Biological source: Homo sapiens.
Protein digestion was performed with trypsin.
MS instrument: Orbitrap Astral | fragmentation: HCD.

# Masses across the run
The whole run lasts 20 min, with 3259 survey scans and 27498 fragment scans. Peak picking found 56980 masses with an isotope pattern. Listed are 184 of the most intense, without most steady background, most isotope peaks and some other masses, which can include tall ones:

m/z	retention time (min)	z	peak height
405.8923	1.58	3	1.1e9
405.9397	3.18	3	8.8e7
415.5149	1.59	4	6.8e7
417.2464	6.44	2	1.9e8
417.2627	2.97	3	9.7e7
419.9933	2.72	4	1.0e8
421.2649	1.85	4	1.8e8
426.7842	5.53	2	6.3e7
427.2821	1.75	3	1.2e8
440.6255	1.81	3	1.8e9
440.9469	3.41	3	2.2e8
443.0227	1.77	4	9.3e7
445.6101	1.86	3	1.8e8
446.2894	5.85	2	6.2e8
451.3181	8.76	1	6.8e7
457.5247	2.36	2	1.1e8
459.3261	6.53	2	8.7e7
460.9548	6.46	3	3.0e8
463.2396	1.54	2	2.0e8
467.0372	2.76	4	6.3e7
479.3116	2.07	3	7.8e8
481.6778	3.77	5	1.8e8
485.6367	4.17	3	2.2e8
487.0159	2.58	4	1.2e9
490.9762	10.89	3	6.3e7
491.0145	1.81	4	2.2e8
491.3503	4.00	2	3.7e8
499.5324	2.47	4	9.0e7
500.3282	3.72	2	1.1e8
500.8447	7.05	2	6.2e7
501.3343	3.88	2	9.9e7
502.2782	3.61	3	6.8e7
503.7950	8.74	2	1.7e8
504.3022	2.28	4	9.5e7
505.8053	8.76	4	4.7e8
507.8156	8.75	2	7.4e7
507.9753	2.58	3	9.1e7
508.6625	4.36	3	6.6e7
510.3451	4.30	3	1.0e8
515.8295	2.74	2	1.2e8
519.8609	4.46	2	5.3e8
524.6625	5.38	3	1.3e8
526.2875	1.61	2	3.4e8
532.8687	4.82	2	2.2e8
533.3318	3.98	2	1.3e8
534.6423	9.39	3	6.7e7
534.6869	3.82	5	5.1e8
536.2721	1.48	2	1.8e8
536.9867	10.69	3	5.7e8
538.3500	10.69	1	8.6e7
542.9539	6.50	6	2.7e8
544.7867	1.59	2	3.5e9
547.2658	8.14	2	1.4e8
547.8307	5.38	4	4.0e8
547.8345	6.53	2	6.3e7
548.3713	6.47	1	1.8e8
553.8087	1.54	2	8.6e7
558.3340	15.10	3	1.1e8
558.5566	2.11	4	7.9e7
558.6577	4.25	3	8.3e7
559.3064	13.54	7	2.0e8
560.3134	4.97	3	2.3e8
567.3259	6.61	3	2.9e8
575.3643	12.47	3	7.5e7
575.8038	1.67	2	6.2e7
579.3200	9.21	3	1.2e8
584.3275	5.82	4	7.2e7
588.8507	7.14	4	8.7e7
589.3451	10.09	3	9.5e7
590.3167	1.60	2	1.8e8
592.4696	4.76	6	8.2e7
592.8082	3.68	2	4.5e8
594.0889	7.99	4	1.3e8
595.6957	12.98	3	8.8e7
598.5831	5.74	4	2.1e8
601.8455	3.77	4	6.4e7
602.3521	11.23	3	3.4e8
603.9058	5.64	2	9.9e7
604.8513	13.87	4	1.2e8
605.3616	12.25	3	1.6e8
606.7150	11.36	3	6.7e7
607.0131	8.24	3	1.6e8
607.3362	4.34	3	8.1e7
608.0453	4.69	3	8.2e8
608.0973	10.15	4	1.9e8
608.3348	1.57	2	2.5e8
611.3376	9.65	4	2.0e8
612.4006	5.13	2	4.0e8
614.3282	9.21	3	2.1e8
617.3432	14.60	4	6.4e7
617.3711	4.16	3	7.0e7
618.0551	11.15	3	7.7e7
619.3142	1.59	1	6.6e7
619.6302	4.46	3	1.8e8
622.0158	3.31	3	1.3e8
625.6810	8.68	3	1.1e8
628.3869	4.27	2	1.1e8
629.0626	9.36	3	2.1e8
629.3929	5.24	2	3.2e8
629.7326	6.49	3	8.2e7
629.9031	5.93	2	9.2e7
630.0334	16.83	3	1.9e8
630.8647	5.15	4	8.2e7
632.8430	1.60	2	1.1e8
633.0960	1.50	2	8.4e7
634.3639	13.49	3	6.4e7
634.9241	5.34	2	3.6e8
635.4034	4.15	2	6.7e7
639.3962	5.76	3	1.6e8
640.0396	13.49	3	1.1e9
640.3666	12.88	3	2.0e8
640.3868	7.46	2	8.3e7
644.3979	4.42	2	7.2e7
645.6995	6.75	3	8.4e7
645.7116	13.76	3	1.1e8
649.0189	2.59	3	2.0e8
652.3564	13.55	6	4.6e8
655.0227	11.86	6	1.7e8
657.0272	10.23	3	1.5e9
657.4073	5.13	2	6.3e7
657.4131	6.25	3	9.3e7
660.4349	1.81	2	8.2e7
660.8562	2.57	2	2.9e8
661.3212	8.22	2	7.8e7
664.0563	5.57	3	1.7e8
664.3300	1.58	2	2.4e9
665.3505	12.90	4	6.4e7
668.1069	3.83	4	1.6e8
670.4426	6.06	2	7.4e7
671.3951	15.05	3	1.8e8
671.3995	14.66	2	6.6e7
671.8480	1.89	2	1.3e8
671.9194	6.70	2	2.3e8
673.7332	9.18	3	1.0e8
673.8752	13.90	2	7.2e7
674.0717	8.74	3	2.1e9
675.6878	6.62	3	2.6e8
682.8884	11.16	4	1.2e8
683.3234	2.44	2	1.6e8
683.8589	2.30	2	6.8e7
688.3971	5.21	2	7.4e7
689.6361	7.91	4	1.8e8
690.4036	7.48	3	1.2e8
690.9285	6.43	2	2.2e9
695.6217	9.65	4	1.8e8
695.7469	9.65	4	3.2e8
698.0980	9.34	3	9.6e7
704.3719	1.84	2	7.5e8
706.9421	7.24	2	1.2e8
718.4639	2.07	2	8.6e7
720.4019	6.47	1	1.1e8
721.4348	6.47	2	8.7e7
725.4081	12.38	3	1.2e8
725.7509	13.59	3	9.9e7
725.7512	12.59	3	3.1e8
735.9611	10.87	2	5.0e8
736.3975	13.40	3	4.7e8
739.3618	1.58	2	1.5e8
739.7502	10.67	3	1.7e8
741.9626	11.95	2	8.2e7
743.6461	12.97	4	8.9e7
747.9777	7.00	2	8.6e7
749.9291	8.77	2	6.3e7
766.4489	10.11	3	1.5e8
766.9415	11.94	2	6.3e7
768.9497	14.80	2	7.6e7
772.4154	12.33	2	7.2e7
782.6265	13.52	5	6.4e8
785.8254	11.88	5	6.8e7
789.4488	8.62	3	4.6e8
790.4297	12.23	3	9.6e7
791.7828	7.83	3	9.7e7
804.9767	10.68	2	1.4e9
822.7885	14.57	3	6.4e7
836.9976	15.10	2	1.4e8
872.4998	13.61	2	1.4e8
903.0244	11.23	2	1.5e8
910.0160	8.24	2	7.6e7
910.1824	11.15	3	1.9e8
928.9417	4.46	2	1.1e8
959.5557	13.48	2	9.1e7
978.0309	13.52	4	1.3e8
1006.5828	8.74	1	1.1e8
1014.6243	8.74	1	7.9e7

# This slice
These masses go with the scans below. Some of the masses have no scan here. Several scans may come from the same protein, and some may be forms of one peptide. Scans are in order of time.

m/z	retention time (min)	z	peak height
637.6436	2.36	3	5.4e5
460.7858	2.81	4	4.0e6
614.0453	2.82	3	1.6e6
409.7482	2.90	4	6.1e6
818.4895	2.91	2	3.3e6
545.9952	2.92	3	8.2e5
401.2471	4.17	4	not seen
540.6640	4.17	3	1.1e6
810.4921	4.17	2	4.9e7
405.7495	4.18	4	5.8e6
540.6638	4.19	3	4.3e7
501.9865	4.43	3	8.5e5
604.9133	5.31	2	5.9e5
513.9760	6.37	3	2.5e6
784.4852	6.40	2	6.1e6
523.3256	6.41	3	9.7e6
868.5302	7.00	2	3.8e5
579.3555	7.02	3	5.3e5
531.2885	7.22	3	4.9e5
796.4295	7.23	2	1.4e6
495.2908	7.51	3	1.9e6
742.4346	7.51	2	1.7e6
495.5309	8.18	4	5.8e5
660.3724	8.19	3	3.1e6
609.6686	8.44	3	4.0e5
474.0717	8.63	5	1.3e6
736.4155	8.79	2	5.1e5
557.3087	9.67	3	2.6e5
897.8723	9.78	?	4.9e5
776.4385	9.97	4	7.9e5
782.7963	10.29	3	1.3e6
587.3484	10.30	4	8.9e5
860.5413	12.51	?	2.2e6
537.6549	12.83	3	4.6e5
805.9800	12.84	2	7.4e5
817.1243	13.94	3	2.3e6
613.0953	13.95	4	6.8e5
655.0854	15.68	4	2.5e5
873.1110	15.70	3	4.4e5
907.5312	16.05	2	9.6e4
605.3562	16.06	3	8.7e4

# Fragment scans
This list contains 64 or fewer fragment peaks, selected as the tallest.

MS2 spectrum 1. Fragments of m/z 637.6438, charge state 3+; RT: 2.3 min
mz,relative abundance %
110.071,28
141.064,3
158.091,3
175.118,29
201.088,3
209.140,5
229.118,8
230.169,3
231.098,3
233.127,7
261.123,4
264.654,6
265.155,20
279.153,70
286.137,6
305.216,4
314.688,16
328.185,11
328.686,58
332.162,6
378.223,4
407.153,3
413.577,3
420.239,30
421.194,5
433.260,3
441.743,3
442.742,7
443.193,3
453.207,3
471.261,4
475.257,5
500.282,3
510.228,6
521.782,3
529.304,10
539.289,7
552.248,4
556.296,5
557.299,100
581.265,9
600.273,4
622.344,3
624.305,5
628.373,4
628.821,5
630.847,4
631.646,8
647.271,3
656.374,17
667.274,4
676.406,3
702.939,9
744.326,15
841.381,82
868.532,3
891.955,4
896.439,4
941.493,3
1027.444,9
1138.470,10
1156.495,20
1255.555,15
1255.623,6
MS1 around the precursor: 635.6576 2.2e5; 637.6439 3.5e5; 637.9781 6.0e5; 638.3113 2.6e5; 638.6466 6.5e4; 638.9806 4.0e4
Matched peaks:
mz,ion
175.118,y1 +R
453.207,y3 +YD
510.228,y4 +G
581.265,y5 +A
744.326,y6 +Y
841.381,y7 +P
421.194,y7 2+
1027.444,y9 +GE
1156.495,y10 +E
1255.555,y11 +V
420.239,b1 +(tmtpro)-D
557.299,b2 +H
279.153,b2 2+
656.374,b3 +V
328.686,b3 2+
378.223,b4 2+ +V
442.742,b5 2+ +E
941.493,b6 +G
158.091,y1-NH3
1138.470,y10-H2O
539.289,b2-H2O
529.304,a2
628.373,a3
631.646,precursor-H2O 3+
229.118,int(VE)
233.127,int(PY-CO)
261.123,int(PY)
286.137,int(VEG)
328.185,int(VVE)
332.162,int(PYA)
407.153,int(AGYD)
667.274,int(PYAGYD)
110.071,Imm-H
305.216,whole tag
First choice: (tmtpro)-DHVVEGEPYAGYDR
How sure: near certain
Not ruled out: none found

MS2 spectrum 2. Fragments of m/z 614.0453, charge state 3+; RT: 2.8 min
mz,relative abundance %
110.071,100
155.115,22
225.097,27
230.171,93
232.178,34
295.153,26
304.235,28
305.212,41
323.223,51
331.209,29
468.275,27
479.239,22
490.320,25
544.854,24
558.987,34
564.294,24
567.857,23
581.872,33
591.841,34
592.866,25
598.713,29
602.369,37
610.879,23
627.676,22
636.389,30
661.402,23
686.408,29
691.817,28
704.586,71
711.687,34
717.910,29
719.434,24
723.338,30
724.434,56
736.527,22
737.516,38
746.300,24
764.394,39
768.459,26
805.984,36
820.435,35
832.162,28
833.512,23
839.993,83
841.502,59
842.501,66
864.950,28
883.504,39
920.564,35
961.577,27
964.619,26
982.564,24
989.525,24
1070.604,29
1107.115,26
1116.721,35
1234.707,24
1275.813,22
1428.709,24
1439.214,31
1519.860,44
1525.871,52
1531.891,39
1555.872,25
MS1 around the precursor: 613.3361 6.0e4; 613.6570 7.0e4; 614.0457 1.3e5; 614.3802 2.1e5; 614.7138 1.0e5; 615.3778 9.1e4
Matched peaks:
mz,ion
724.434,y3 +SWK(tmtpro)
737.516,b1 +(tmtpro)-K(tmtpro)
490.320,b3 2+ +LE
1116.721,b4 +H
602.369,b5 2+ +S
686.408,b6-H2O 2+
920.564,precursor 2+
110.071,Imm-H
305.212,whole tag
First choice: (tmtpro)-K(tmtpro)LEHSWK(tmtpro)
How sure: very likely
Not ruled out: none found

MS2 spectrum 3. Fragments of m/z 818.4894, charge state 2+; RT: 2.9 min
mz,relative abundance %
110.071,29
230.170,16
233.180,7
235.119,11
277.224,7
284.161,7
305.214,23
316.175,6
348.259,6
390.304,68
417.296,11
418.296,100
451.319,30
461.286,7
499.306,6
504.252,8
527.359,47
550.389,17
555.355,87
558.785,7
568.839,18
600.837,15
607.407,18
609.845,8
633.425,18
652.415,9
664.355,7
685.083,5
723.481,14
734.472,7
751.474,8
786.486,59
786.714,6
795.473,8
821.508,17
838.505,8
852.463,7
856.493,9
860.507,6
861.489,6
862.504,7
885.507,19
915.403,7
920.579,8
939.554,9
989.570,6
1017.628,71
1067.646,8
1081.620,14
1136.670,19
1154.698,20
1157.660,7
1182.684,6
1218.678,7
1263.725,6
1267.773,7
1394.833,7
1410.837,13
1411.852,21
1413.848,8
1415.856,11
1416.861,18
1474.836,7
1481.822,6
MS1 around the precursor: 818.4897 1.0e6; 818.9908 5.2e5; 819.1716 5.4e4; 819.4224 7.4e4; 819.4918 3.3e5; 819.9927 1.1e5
Matched peaks:
mz,ion
451.319,y1 +K(tmtpro)
550.389,y2 +V
885.507,y5 +STM(ox)
1081.620,y7 +PV
1218.678,y8 +H
609.845,y8 2+
418.296,b1 +(tmtpro)-I
555.355,b2 +H
652.415,b3 +P
751.474,b4 +V
838.505,b5 +S
939.554,b6 +T
633.425,y3-CH4SO
734.472,y4-CH4SO
1017.628,y7-CH4SO
600.837,y8-H2O 2+
390.304,a1
527.359,a2
723.481,a4
786.486,precursor-CH4SO 2+
235.119,int(HP)
284.161,int(PVS)
110.071,Imm-H
305.214,whole tag
First choice: (tmtpro)-IHPVSTM(ox)VK(tmtpro)
How sure: near certain
Not ruled out: none found

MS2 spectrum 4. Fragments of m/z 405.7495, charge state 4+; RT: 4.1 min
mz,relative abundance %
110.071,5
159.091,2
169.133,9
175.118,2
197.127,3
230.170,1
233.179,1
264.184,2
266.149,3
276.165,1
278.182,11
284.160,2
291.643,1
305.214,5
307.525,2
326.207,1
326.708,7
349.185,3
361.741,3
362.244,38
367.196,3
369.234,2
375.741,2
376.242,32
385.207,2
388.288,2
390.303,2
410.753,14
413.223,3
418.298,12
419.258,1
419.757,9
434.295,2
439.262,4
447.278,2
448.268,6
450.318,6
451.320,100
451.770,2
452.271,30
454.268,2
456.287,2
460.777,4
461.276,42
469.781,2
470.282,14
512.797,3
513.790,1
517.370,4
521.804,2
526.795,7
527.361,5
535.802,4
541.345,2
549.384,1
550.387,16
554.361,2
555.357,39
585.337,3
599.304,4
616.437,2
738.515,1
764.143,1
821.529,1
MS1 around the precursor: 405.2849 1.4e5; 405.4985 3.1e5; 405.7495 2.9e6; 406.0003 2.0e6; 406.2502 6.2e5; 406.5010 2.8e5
Relative to scan 3, the neutral mass is about 16.00 Da lighter. Recurring here: scan 3's b1, b2, y1 and y2.
Matched peaks:
mz,ion
451.320,y1 +K(tmtpro)
550.387,y2 +V
418.298,b1 +(tmtpro)-I
555.357,b2 +H
278.182,b2 2+
326.708,b3 2+ +P
376.242,b4 2+ +V
419.757,b5 2+ +S
470.282,b6 2+ +T
535.802,b7 2+ +M
585.337,b8 2+ +V
434.295,y1-NH3
410.753,b5-H2O 2+
461.276,b6-H2O 2+
526.795,b7-H2O 2+
390.303,a1
527.361,a2
169.133,int(PV-CO)
197.127,int(PV)
266.149,int(PVS-H2O)
284.160,int(PVS)
385.207,int(PVST)
110.071,Imm-H
305.214,whole tag
First choice: (tmtpro)-IHPVSTMVK(tmtpro)
How sure: near certain
Not ruled out: none found

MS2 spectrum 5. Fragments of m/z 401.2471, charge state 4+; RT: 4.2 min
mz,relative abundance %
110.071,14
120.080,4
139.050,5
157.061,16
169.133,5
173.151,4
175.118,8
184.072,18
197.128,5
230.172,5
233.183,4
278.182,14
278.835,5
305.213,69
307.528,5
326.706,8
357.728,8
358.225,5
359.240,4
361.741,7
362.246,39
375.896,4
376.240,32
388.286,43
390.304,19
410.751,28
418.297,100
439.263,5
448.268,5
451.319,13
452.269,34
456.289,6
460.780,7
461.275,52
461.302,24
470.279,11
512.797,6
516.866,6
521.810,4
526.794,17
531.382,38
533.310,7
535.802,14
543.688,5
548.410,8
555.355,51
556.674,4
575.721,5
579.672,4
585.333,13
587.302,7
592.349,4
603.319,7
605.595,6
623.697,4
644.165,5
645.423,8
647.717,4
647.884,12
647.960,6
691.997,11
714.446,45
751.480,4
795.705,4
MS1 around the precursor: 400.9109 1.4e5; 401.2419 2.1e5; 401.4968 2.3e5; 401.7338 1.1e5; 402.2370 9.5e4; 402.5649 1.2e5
Matched peaks: none
First choice: no reliable match

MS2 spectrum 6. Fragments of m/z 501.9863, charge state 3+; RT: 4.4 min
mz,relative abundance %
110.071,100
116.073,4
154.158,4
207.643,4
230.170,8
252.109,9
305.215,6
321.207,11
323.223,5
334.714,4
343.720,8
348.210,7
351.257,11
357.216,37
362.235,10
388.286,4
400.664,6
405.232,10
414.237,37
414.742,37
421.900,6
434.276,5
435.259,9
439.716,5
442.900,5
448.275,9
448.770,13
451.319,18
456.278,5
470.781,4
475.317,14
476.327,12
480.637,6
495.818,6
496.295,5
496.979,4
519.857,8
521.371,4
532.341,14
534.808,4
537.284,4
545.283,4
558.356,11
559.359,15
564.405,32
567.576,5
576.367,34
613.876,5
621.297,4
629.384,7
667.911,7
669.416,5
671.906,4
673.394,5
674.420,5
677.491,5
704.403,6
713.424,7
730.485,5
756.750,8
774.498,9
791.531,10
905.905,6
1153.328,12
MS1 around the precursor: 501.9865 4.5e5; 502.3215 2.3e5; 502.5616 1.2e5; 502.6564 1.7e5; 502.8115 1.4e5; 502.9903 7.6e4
Matched peaks:
mz,ion
451.319,y1 +K(tmtpro)
564.405,y2 +L
677.491,y3 +L
791.531,y4 +N
362.235,b1 +(tmtpro)-G
475.317,b2 +L
576.367,b3 +T
713.424,b4 +H
357.216,b4 2+
414.237,b5 2+ +N
470.781,b6 2+ +L
774.498,y4-NH3
558.356,b3-H2O
348.210,b4-H2O 2+
405.232,b5-H2O 2+
252.109,int(HN)
110.071,Imm-H
305.215,whole tag
414.742,b5 2+ 13C
First choice: (tmtpro)-GLTHNLLK(tmtpro)
How sure: near certain
Not ruled out: none found

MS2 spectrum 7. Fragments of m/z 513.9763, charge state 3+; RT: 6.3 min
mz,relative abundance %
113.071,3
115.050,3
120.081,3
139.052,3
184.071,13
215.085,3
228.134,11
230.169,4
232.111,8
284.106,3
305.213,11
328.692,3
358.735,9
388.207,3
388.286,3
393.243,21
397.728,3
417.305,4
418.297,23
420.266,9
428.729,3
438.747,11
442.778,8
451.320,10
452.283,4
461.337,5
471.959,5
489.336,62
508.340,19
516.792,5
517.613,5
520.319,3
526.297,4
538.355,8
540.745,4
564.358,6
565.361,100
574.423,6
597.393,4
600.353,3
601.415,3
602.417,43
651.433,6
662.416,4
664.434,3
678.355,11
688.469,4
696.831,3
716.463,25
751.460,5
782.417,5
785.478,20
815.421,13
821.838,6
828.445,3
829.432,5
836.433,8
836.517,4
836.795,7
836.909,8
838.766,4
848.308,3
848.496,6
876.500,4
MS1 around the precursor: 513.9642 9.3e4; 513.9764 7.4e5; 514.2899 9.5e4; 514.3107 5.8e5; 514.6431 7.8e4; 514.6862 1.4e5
Matched peaks:
mz,ion
451.320,y1 +K(tmtpro)
508.340,y2 +G
565.361,y3 +G
664.434,y4 +V
526.297,y7 2+ +LNC(cam)
418.297,b1 +(tmtpro)-L
489.336,b2 +A
602.417,b3 +L
716.463,b4 +N
876.500,b5 +C(cam)
461.337,a2
574.423,a3
688.469,a4
848.496,a5
115.050,int(GG)
228.134,int(LN)
305.213,whole tag
First choice: (tmtpro)-LALNC(cam)VGGK(tmtpro)
How sure: near certain
Not ruled out: none found

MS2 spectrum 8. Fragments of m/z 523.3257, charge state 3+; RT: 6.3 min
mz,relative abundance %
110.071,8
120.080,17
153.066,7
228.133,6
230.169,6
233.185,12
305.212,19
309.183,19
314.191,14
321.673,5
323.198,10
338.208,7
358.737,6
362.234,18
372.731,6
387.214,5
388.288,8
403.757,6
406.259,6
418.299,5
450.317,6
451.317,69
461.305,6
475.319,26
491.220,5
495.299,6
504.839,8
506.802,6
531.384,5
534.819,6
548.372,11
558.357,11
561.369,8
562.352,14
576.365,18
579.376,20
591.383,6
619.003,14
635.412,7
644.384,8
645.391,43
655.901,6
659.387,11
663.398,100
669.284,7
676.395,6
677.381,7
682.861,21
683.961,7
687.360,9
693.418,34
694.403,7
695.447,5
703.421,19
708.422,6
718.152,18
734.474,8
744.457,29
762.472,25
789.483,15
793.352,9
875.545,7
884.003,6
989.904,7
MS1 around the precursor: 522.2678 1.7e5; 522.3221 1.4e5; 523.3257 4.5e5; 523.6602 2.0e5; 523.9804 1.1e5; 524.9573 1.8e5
Matched peaks:
mz,ion
451.317,y1 +K(tmtpro)
579.376,y2 +Q
693.418,y3 +N
403.757,y4 2+ +I
362.234,b1 +(tmtpro)-G
475.319,b2 +L
576.365,b3 +T
663.398,b4 +S
762.472,b5 +V
875.545,b6 +I
561.369,y2-H2O
562.352,y2-NH3
676.395,y3-NH3
789.483,y4-NH3
558.357,b3-H2O
645.391,b4-H2O
744.457,b5-H2O
548.372,a3
734.474,a5
228.133,int(IN)
305.212,whole tag
First choice: (tmtpro)-GLTSVINQK(tmtpro)
How sure: near certain
Not ruled out: none found

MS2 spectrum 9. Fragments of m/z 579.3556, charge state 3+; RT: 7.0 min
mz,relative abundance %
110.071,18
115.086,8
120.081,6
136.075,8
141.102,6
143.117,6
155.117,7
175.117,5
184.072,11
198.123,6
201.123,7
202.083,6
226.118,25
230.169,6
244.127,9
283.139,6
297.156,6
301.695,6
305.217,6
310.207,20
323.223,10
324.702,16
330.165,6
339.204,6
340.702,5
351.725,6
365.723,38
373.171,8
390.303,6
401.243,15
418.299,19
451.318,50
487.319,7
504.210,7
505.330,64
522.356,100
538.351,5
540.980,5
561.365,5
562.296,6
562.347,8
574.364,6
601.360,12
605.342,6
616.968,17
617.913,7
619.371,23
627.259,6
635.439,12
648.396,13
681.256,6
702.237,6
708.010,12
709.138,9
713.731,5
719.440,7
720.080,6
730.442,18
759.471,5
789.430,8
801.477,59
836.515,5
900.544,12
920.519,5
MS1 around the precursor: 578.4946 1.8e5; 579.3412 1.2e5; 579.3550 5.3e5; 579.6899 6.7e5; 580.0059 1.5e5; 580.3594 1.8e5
Matched peaks:
mz,ion
451.318,y1 +K(tmtpro)
522.356,y2 +A
635.439,y3 +I
836.515,y5 +NS
418.299,b1 +(tmtpro)-L
505.330,b2 +S
730.442,b4 +PQ
801.477,b5 +A
900.544,b6 +V
487.319,b2-H2O
390.303,a1
184.072,int(NS-H2O)
198.123,int(PQ-CO)
201.123,int(SI)
202.083,int(NS)
226.118,int(PQ)
297.156,int(PQA)
305.217,whole tag
First choice: (tmtpro)-LSPQAVNSIAK(tmtpro)
How sure: near certain
Not ruled out: none found

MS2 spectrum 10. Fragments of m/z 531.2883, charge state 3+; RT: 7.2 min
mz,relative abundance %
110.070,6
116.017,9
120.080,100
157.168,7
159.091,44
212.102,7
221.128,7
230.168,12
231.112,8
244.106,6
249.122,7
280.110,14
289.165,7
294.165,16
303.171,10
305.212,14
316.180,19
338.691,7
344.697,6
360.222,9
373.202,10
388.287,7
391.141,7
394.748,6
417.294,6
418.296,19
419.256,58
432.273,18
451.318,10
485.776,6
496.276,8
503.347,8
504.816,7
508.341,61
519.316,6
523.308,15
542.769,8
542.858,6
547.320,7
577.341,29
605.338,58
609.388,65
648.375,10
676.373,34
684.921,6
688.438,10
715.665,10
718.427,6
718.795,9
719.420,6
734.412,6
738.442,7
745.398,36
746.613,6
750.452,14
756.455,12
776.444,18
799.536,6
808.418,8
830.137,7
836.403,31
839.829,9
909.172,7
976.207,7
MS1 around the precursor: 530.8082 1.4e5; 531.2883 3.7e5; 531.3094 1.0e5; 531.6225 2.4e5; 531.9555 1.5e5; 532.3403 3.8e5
Matched peaks:
mz,ion
451.318,y1 +K(tmtpro)
508.341,y2 +G
609.388,y3 +T
756.455,y4 +F
419.256,b1 +(tmtpro)-N
605.338,b2 +W
676.373,b3 +A
836.403,b4 +C(cam)
738.442,y4-H2O
577.341,a2
648.375,a3
221.128,int(FT-CO)
231.112,int(FT-H2O)
249.122,int(FT)
120.080,Imm-F
159.091,Imm-W
305.212,whole tag
First choice: (tmtpro)-NWAC(cam)FTGK(tmtpro)
How sure: near certain
Not ruled out: none found

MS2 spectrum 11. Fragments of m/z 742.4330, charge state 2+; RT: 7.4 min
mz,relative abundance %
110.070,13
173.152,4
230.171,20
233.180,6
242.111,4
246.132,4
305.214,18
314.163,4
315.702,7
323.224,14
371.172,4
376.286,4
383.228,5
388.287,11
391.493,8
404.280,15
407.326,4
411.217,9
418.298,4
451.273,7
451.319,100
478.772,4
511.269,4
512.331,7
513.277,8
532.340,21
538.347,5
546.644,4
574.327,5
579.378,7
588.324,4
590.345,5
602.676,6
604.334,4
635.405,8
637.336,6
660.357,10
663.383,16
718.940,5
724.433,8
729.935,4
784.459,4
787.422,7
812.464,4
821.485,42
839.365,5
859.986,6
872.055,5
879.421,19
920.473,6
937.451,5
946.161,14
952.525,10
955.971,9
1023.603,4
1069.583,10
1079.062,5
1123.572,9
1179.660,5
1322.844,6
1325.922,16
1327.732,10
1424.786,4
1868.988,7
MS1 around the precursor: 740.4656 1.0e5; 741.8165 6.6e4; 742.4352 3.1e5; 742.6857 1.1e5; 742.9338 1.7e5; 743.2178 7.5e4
Matched peaks:
mz,ion
451.319,y1 +K(tmtpro)
724.433,y3 +C(cam)L
821.485,y4 +P
952.525,y5 +M
404.280,b1 +(tmtpro)-V
532.340,b2 +Q
663.383,b3 +M
376.286,a1
371.172,int(PC(cam)L)
305.214,whole tag
First choice: (tmtpro)-VQMPC(cam)LK(tmtpro)
How sure: near certain
Not ruled out: none found

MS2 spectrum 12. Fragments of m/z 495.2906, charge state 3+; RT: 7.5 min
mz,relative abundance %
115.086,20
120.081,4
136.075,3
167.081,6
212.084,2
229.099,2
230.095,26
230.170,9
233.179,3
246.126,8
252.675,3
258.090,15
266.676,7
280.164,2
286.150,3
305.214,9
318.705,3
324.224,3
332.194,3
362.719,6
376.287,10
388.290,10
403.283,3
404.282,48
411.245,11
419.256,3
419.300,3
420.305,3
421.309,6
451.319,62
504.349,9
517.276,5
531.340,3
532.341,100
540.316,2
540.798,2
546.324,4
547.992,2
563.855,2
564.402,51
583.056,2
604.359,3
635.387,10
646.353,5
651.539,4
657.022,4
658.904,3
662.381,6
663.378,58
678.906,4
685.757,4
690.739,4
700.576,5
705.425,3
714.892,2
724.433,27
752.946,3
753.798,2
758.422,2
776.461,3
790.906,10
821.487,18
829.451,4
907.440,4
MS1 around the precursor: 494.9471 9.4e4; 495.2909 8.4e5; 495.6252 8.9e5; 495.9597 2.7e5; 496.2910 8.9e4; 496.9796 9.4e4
The same neutral mass as scan 11, in a different charge state and at about the same time. The peaks in common include scan 11's b1, b2, b3, y1, y3 and y4.
Matched peaks:
mz,ion
451.319,y1 +K(tmtpro)
564.402,y2 +L
724.433,y3 +C(cam)
362.719,y3 2+
821.487,y4 +P
411.245,y4 2+
540.798,y6 2+ +QM
404.282,b1 +(tmtpro)-V
532.341,b2 +Q
663.378,b3 +M
646.353,b3-NH3
376.287,a1
504.349,a2
635.387,a3
229.099,int(MP)
230.095,int(PC(cam)-CO)
258.090,int(PC(cam))
305.214,whole tag
First choice: (tmtpro)-VQMPC(cam)LK(tmtpro)
How sure: near certain
Not ruled out: none found

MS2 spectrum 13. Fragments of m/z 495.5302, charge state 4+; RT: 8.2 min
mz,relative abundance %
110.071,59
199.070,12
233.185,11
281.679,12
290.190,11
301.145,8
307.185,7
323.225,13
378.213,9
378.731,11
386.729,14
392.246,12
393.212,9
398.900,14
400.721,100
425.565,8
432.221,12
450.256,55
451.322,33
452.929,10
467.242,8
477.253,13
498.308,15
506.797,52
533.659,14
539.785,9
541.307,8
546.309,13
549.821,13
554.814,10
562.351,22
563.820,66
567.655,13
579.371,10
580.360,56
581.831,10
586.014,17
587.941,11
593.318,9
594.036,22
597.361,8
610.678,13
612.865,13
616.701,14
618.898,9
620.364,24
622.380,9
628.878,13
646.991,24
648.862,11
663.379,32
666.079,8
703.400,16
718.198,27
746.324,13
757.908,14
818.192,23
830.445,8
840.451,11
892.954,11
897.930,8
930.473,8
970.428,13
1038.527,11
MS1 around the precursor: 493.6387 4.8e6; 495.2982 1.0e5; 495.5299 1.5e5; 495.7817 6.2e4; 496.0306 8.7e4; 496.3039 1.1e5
Matched peaks:
mz,ion
451.322,y1 +K(tmtpro)
580.360,y2 +E
663.379,b3 +(tmtpro)-MLN
400.721,b4 2+ +H
450.256,b5 2+ +V
506.797,b6 2+ +L
563.820,b7 2+ +N
620.364,b8 2+ +I
562.351,y2-H2O
281.679,y2-H2O 2+
554.814,b7-H2O 2+
110.071,Imm-H
First choice: (tmtpro)-MLNHVLNIC(cam)EK(tmtpro)
How sure: near certain
Not ruled out: none found

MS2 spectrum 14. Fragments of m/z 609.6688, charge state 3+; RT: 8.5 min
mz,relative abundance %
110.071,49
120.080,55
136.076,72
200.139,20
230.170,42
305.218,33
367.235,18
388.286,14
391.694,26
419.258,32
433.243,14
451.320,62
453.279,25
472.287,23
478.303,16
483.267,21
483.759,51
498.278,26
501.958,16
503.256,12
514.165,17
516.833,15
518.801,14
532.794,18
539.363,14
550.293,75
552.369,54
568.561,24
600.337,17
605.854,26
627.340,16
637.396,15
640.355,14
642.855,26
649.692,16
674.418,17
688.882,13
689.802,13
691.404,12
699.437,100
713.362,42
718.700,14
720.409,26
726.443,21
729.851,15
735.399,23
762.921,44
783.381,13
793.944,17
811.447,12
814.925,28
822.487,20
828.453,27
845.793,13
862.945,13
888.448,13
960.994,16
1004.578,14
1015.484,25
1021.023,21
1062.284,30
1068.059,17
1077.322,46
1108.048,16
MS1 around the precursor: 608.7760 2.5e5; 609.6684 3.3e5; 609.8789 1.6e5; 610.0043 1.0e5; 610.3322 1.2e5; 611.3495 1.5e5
Matched peaks:
mz,ion
451.320,y1 +K(tmtpro)
552.369,y2 +T
699.437,y3 +F
419.258,b1 +(tmtpro)-N
550.293,b2 +M
713.362,b3 +Y
1015.484,b6 +STN
120.080,Imm-F
136.076,Imm-Y
First choice: (tmtpro)-NMYSTNIFTK(tmtpro)
How sure: near certain
Not ruled out: none found

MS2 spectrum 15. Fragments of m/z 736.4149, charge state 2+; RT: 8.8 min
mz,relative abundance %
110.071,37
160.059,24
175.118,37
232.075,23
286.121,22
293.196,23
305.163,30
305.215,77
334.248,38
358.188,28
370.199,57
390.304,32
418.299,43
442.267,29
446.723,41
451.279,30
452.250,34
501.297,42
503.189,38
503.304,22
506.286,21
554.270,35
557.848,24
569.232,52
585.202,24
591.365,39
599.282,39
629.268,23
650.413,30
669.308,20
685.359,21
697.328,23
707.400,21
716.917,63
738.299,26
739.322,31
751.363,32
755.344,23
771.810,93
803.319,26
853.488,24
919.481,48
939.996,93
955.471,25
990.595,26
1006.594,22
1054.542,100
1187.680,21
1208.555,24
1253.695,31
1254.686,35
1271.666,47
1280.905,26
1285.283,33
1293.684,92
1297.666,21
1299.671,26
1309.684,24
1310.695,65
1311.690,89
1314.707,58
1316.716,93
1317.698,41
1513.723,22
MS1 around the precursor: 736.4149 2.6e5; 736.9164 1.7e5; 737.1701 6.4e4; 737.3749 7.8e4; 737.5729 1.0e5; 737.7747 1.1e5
Matched peaks:
mz,ion
175.118,y1 +R
554.270,y4 +TMF
755.344,y7 +GGS
955.471,y9 +LS
1054.542,y10 +V
418.299,b1 +(tmtpro)-I
305.163,y2-NH3
390.304,a1
305.215,whole tag
First choice: (tmtpro)-IVLSGGSTMFR
How sure: likely
Not ruled out: none found

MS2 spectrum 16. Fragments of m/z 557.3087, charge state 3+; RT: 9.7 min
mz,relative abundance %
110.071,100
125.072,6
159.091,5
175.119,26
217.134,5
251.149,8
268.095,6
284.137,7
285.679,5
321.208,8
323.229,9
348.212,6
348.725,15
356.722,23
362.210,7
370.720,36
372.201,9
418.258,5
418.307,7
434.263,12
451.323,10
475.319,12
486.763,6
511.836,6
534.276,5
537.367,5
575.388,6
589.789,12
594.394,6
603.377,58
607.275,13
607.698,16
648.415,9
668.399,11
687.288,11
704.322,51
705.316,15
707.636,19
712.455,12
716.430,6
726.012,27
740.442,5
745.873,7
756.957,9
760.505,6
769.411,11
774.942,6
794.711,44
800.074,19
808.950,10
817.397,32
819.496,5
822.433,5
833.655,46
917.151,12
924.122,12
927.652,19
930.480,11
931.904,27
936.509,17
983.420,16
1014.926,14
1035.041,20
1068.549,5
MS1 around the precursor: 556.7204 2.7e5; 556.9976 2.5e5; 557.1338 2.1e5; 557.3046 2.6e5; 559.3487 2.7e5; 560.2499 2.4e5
Matched peaks:
mz,ion
175.119,y1 +R
607.275,y4 +WMD
704.322,y5 +P
817.397,y6 +L
930.480,y7 +L
534.276,y8 2+ +H
475.319,b2 +(tmtpro)-LG
603.377,b3 +Q
740.442,b4 +H
370.720,b4 2+
687.288,y5-NH3
589.789,y9-NH3 2+
362.210,b4-NH3 2+
418.258,b5-H2O 2+
575.388,a3
251.149,int(HL)
284.137,int(PW)
110.071,Imm-H
159.091,Imm-W
First choice: (tmtpro)-LGQHLLPWMDR
How sure: near certain
Not ruled out: none found

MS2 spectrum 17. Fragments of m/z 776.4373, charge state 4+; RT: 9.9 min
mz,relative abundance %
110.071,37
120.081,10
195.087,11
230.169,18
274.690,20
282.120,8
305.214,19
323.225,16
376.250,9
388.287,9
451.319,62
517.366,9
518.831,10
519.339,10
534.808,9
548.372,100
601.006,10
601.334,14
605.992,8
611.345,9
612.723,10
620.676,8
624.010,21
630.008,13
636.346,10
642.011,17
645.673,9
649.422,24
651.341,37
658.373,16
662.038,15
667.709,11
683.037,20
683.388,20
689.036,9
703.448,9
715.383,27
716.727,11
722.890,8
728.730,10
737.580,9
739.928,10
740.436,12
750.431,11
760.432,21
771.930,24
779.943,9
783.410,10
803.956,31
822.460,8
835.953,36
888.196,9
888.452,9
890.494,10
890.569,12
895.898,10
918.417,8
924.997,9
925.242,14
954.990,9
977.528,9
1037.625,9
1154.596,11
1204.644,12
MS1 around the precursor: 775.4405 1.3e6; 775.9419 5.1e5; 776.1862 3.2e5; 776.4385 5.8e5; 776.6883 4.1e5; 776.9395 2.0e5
Matched peaks:
mz,ion
451.319,y1 +K(tmtpro)
548.372,y2 +P
274.690,y2 2+
649.422,y3 +T
890.569,y5 +LQ
1037.625,y6 +F
518.831,b4 2+
715.383,b7 2+ +M(ox)MD
771.930,b8 2+ +L
835.953,b9 2+ +Q
651.341,b12 3+ +HGS
689.036,b13 3+ +L
195.087,int(HG)
282.120,int(HGS)
110.071,Imm-H
120.081,Imm-F
305.214,whole tag
First choice: (tmtpro)-LK(tmtpro)GEM(ox)MDLQHGSLFLQTPK(tmtpro) as its M+1 isotope
How sure: toss-up
Not ruled out: (tmtpro)-LK(tmtpro)GEMM(ox)DLQHGSLFLQTPK(tmtpro) as its M+1 isotope [toss-up]
The peaks do not settle the modification site.

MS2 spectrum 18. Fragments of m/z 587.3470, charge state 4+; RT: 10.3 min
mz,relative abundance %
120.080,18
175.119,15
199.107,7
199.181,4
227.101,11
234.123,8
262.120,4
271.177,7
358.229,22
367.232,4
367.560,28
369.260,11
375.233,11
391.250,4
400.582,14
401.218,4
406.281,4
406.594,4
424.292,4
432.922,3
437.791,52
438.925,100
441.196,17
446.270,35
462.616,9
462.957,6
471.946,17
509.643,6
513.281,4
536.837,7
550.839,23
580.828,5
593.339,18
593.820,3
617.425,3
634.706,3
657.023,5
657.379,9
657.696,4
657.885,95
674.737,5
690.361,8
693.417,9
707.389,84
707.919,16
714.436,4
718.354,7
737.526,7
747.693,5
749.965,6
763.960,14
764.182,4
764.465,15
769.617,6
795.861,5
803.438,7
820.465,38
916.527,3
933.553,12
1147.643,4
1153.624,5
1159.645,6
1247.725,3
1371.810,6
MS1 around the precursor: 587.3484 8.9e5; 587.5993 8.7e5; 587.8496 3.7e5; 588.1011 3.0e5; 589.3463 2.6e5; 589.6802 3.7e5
Matched peaks:
mz,ion
175.119,y1 +R
375.233,y3 +SL
446.270,y4 +A
593.339,y5 +F
707.389,y6 +N
820.465,y7 +I
933.553,y8 +L
1147.643,y10 +DV
737.526,b1 +(tmtpro)-K(tmtpro)
369.260,b1 2+
437.791,b2 2+ +H
550.839,b4 2+ +PE
367.560,b4 3+
400.582,b5 3+ +V
657.885,b6 2+ +D
438.925,b6 3+
471.946,b7 3+ +V
763.960,b8 2+ +L
509.643,b8 3+
271.177,y2-NH3
690.361,y6-NH3
803.438,y7-NH3
916.527,y8-NH3
199.107,int(PE-CO)
227.101,int(PE)
234.123,int(NF-CO)
262.120,int(NF)
441.196,int(PEVD)
120.080,Imm-F
764.465,b8 2+ 13C
First choice: (tmtpro)-K(tmtpro)HPEVDVLINFASLR
How sure: near certain
Not ruled out: none found

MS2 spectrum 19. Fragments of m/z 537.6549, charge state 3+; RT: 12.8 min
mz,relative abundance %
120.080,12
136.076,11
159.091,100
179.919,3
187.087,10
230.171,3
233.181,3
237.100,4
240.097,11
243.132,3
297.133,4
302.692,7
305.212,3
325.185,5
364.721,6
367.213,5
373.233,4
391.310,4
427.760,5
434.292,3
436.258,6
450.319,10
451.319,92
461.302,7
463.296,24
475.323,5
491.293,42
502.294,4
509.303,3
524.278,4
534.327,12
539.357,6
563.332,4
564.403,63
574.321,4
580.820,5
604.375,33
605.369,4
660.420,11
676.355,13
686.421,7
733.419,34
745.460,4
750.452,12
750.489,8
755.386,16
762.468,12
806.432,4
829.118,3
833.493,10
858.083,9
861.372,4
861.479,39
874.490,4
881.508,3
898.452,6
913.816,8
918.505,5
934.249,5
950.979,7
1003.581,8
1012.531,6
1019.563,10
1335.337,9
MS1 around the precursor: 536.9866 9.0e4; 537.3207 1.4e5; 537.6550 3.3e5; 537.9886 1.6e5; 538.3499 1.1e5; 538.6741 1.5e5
Matched peaks:
mz,ion
451.319,y1 +K(tmtpro)
564.403,y2 +I
750.489,y3 +W
491.293,b1 +(tmtpro)-W
604.375,b2 +I
733.419,b3 +E
861.479,b4 +Q
434.292,y1-NH3
463.296,a1
243.132,int(IE)
159.091,Imm-W
305.212,whole tag
First choice: (tmtpro)-WIEQWIK(tmtpro)
How sure: near certain
Not ruled out: none found

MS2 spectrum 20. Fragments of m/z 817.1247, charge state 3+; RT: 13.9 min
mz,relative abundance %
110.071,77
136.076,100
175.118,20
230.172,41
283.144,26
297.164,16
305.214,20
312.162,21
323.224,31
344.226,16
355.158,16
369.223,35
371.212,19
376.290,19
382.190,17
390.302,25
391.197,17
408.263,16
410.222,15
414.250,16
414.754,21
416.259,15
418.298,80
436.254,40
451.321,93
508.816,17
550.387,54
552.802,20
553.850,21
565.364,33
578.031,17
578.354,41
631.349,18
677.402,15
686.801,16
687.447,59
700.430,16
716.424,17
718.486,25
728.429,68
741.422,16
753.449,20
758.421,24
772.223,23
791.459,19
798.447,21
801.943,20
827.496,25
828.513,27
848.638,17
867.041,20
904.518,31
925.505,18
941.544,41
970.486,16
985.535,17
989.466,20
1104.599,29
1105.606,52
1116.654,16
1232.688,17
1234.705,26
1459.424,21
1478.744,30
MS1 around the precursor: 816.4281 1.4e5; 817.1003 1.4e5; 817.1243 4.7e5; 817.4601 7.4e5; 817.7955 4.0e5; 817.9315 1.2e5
Matched peaks:
mz,ion
451.321,y1 +K(tmtpro)
550.387,y2 +V
687.447,y3 +H
344.226,y3 2+
508.816,y6 2+ +LSE
1232.688,y8 +SE
418.298,b1 +(tmtpro)-I
565.364,b2 +F
728.429,b3 +Y
827.496,b4 +V
941.544,b5 +N
1104.599,b6 +Y
390.302,a1
700.430,a3
391.197,int(NYL)
110.071,Imm-H
136.076,Imm-Y
305.214,whole tag
First choice: (tmtpro)-IFYVNYLSELSEHVK(tmtpro)
How sure: near certain
Not ruled out: none found

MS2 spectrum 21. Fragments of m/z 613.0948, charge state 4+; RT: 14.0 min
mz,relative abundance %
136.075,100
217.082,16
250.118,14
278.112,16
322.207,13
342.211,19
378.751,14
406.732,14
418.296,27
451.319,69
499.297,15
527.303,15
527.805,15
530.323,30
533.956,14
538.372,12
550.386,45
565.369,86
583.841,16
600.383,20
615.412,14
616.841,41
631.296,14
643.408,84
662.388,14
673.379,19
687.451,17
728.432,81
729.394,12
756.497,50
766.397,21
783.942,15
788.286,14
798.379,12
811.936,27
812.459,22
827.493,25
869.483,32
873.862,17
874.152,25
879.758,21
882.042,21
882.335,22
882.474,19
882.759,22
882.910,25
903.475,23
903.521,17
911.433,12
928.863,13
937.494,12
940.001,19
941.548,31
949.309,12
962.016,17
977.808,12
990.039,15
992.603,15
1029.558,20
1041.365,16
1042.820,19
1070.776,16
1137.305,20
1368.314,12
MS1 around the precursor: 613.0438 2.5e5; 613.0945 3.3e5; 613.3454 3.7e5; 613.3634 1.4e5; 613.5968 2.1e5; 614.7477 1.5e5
Same neutral mass as scan 20, at another charge and at about the same time. Recurring here: scan 20's b1, b2, b3, b4, b5, y1, y2 and y3.
Matched peaks:
mz,ion
451.319,y1 +K(tmtpro)
550.386,y2 +V
687.451,y3 +H
903.521,y5 +SE
616.841,y8 2+ +SEL
673.379,y9 2+ +L
811.936,y11 2+ +NY
418.296,b1 +(tmtpro)-I
565.369,b2 +F
728.432,b3 +Y
827.493,b4 +V
941.548,b5 +N
136.075,Imm-Y
First choice: (tmtpro)-IFYVNYLSELSEHVK(tmtpro)
How sure: near certain
Not ruled out: none found
Probable co-eluting peptide: (tmtpro)-GPALLVLGPDAIQLR (3+), giving b3 530.323, y5 600.383, b4 643.408, b5 756.497, y7 812.459, y8 869.483

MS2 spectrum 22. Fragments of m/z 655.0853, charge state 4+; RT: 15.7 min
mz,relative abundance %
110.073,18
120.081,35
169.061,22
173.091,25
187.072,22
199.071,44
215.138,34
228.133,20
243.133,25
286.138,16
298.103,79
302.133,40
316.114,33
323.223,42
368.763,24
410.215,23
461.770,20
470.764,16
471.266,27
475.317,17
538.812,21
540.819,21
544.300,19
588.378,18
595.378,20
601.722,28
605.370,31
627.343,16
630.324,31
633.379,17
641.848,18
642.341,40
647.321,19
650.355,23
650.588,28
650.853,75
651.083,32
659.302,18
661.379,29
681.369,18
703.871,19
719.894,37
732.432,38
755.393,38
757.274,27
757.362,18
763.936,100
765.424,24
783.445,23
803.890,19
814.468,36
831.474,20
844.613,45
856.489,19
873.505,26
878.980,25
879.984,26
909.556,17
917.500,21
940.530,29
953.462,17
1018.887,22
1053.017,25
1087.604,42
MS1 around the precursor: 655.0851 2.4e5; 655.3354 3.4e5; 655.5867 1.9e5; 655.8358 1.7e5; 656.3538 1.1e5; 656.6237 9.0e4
Matched peaks:
mz,ion
595.378,y3 +SGK(tmtpro)
732.432,y4 +H
940.530,y6 +HA
470.764,y6 2+
1087.604,y7 +F
544.300,y7 2+
650.853,y9 2+ +NV
763.936,y11 2+ +LI
814.468,y12 2+ +T
878.980,y13 2+ +E
630.324,y20 4+
187.072,b2 +(ac)-GS
316.114,b3 +E
461.770,y6-H2O 2+
641.848,y9-H2O 2+
642.341,y9-NH3 2+
169.061,b2-H2O
298.103,b3-H2O
650.588,precursor-H2O 4+
302.133,int(ETA)
110.073,Imm-H
120.081,Imm-F
First choice: (ac)-GSELETAMETLINVFHAHSGK(tmtpro)
How sure: near certain
Not ruled out: none found

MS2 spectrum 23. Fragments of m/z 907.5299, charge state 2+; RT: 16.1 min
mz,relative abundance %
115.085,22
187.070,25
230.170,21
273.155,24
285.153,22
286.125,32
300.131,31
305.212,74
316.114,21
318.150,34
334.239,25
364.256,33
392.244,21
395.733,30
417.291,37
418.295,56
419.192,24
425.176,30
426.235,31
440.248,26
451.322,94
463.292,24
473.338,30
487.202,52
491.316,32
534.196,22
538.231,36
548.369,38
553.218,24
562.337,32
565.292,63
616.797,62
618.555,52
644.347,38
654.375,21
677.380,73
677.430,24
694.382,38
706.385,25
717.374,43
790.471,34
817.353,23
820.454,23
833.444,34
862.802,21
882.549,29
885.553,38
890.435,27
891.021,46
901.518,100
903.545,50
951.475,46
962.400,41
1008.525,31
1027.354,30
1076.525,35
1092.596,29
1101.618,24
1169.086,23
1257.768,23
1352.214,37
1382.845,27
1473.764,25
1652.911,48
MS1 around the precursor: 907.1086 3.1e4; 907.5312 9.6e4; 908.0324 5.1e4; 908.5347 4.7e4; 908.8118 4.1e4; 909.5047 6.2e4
Matched peaks:
mz,ion
451.322,y1 +K(tmtpro)
392.244,b1 +(tmtpro)-S
491.316,b2 +V
677.380,b4 +AD
790.471,b5 +L
903.545,b6 +I
885.553,b6-H2O
1101.618,b8-H2O
364.256,a1
305.212,whole tag
First choice: (tmtpro)-SVADLIESMLK(tmtpro)
How sure: near certain
Not ruled out: none found

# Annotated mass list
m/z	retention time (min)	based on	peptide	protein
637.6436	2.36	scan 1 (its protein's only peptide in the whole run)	(tmtpro)-DHVVEGEPYAGYDR	FAM20B (rests on one peptide)
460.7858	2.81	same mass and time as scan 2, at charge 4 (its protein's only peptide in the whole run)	(tmtpro)-K(tmtpro)LEHSWK(tmtpro)	PIP5K1A (or a close relative) (rests on one peptide)
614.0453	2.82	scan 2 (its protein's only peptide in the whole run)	(tmtpro)-K(tmtpro)LEHSWK(tmtpro)	PIP5K1A (or a close relative) (rests on one peptide)
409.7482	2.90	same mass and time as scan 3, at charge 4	(tmtpro)-IHPVSTM(ox)VK(tmtpro)	LDHB
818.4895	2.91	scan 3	(tmtpro)-IHPVSTM(ox)VK(tmtpro)	LDHB
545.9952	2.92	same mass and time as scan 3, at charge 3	(tmtpro)-IHPVSTM(ox)VK(tmtpro)	LDHB
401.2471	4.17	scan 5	unknown	-
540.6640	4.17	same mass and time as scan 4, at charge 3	(tmtpro)-IHPVSTMVK(tmtpro)	LDHB
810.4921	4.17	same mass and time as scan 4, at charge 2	(tmtpro)-IHPVSTMVK(tmtpro)	LDHB
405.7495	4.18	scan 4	(tmtpro)-IHPVSTMVK(tmtpro)	LDHB
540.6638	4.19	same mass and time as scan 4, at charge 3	(tmtpro)-IHPVSTMVK(tmtpro)	LDHB
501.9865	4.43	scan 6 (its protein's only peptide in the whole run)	(tmtpro)-GLTHNLLK(tmtpro)	PARP14 (rests on one peptide)
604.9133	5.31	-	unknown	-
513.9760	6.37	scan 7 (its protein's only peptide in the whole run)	(tmtpro)-LALNC(cam)VGGK(tmtpro)	MECR (rests on one peptide)
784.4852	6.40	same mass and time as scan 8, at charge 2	(tmtpro)-GLTSVINQK(tmtpro)	LDHB
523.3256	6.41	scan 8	(tmtpro)-GLTSVINQK(tmtpro)	LDHB
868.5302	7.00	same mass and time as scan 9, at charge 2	(tmtpro)-LSPQAVNSIAK(tmtpro)	SRI
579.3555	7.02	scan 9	(tmtpro)-LSPQAVNSIAK(tmtpro)	SRI
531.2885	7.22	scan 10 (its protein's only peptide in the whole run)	(tmtpro)-NWAC(cam)FTGK(tmtpro)	CTSC (rests on one peptide)
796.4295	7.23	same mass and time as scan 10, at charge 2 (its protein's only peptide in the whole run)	(tmtpro)-NWAC(cam)FTGK(tmtpro)	CTSC (rests on one peptide)
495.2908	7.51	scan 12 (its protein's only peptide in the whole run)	(tmtpro)-VQMPC(cam)LK(tmtpro)	AHNAK2 (rests on one peptide)
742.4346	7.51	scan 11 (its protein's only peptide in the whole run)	(tmtpro)-VQMPC(cam)LK(tmtpro)	AHNAK2 (rests on one peptide)
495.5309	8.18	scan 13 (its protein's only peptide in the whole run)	(tmtpro)-MLNHVLNIC(cam)EK(tmtpro)	NAA50 (rests on one peptide)
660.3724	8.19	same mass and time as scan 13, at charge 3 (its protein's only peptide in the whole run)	(tmtpro)-MLNHVLNIC(cam)EK(tmtpro)	NAA50 (rests on one peptide)
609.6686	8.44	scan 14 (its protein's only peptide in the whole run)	(tmtpro)-NMYSTNIFTK(tmtpro)	ARSB (rests on one peptide)
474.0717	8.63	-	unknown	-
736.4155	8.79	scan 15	(tmtpro)-IVLSGGSTMFR (uncertain)	ACTR3, if the peptide is right
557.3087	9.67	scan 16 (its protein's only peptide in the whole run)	(tmtpro)-LGQHLLPWMDR	TCN2 (rests on one peptide)
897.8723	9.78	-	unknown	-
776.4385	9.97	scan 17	(tmtpro)-LK(tmtpro)GEM(ox)MDLQHGSLFLQTPK(tmtpro) as its M+1 isotope (site uncertain)	LDHB
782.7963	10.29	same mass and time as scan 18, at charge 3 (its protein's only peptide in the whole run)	(tmtpro)-K(tmtpro)HPEVDVLINFASLR	ACLY (rests on one peptide)
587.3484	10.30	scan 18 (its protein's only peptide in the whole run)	(tmtpro)-K(tmtpro)HPEVDVLINFASLR	ACLY (rests on one peptide)
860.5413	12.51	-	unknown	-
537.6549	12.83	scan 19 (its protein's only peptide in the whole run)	(tmtpro)-WIEQWIK(tmtpro)	AK6 (rests on one peptide)
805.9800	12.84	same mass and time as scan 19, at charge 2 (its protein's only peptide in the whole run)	(tmtpro)-WIEQWIK(tmtpro)	AK6 (rests on one peptide)
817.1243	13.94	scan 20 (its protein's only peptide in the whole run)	(tmtpro)-IFYVNYLSELSEHVK(tmtpro)	ARHGAP1 (rests on one peptide)
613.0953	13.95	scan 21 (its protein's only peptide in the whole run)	(tmtpro)-IFYVNYLSELSEHVK(tmtpro)	ARHGAP1 (rests on one peptide)
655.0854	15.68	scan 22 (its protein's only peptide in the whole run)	(ac)-GSELETAMETLINVFHAHSGK(tmtpro)	S100A1 (rests on one peptide)
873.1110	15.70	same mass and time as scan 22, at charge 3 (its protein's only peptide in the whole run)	(ac)-GSELETAMETLINVFHAHSGK(tmtpro)	S100A1 (rests on one peptide)
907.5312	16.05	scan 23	(tmtpro)-SVADLIESMLK(tmtpro)	LDHB
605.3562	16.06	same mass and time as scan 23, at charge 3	(tmtpro)-SVADLIESMLK(tmtpro)	LDHB

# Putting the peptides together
- Scans 3, 4, 8, 17 and 23: 4 peptides of L-lactate dehydrogenase B chain (LDHB, P07195). These scans cover residues 59-77, 256-266, 271-279 and 300-308 of its 334 residues.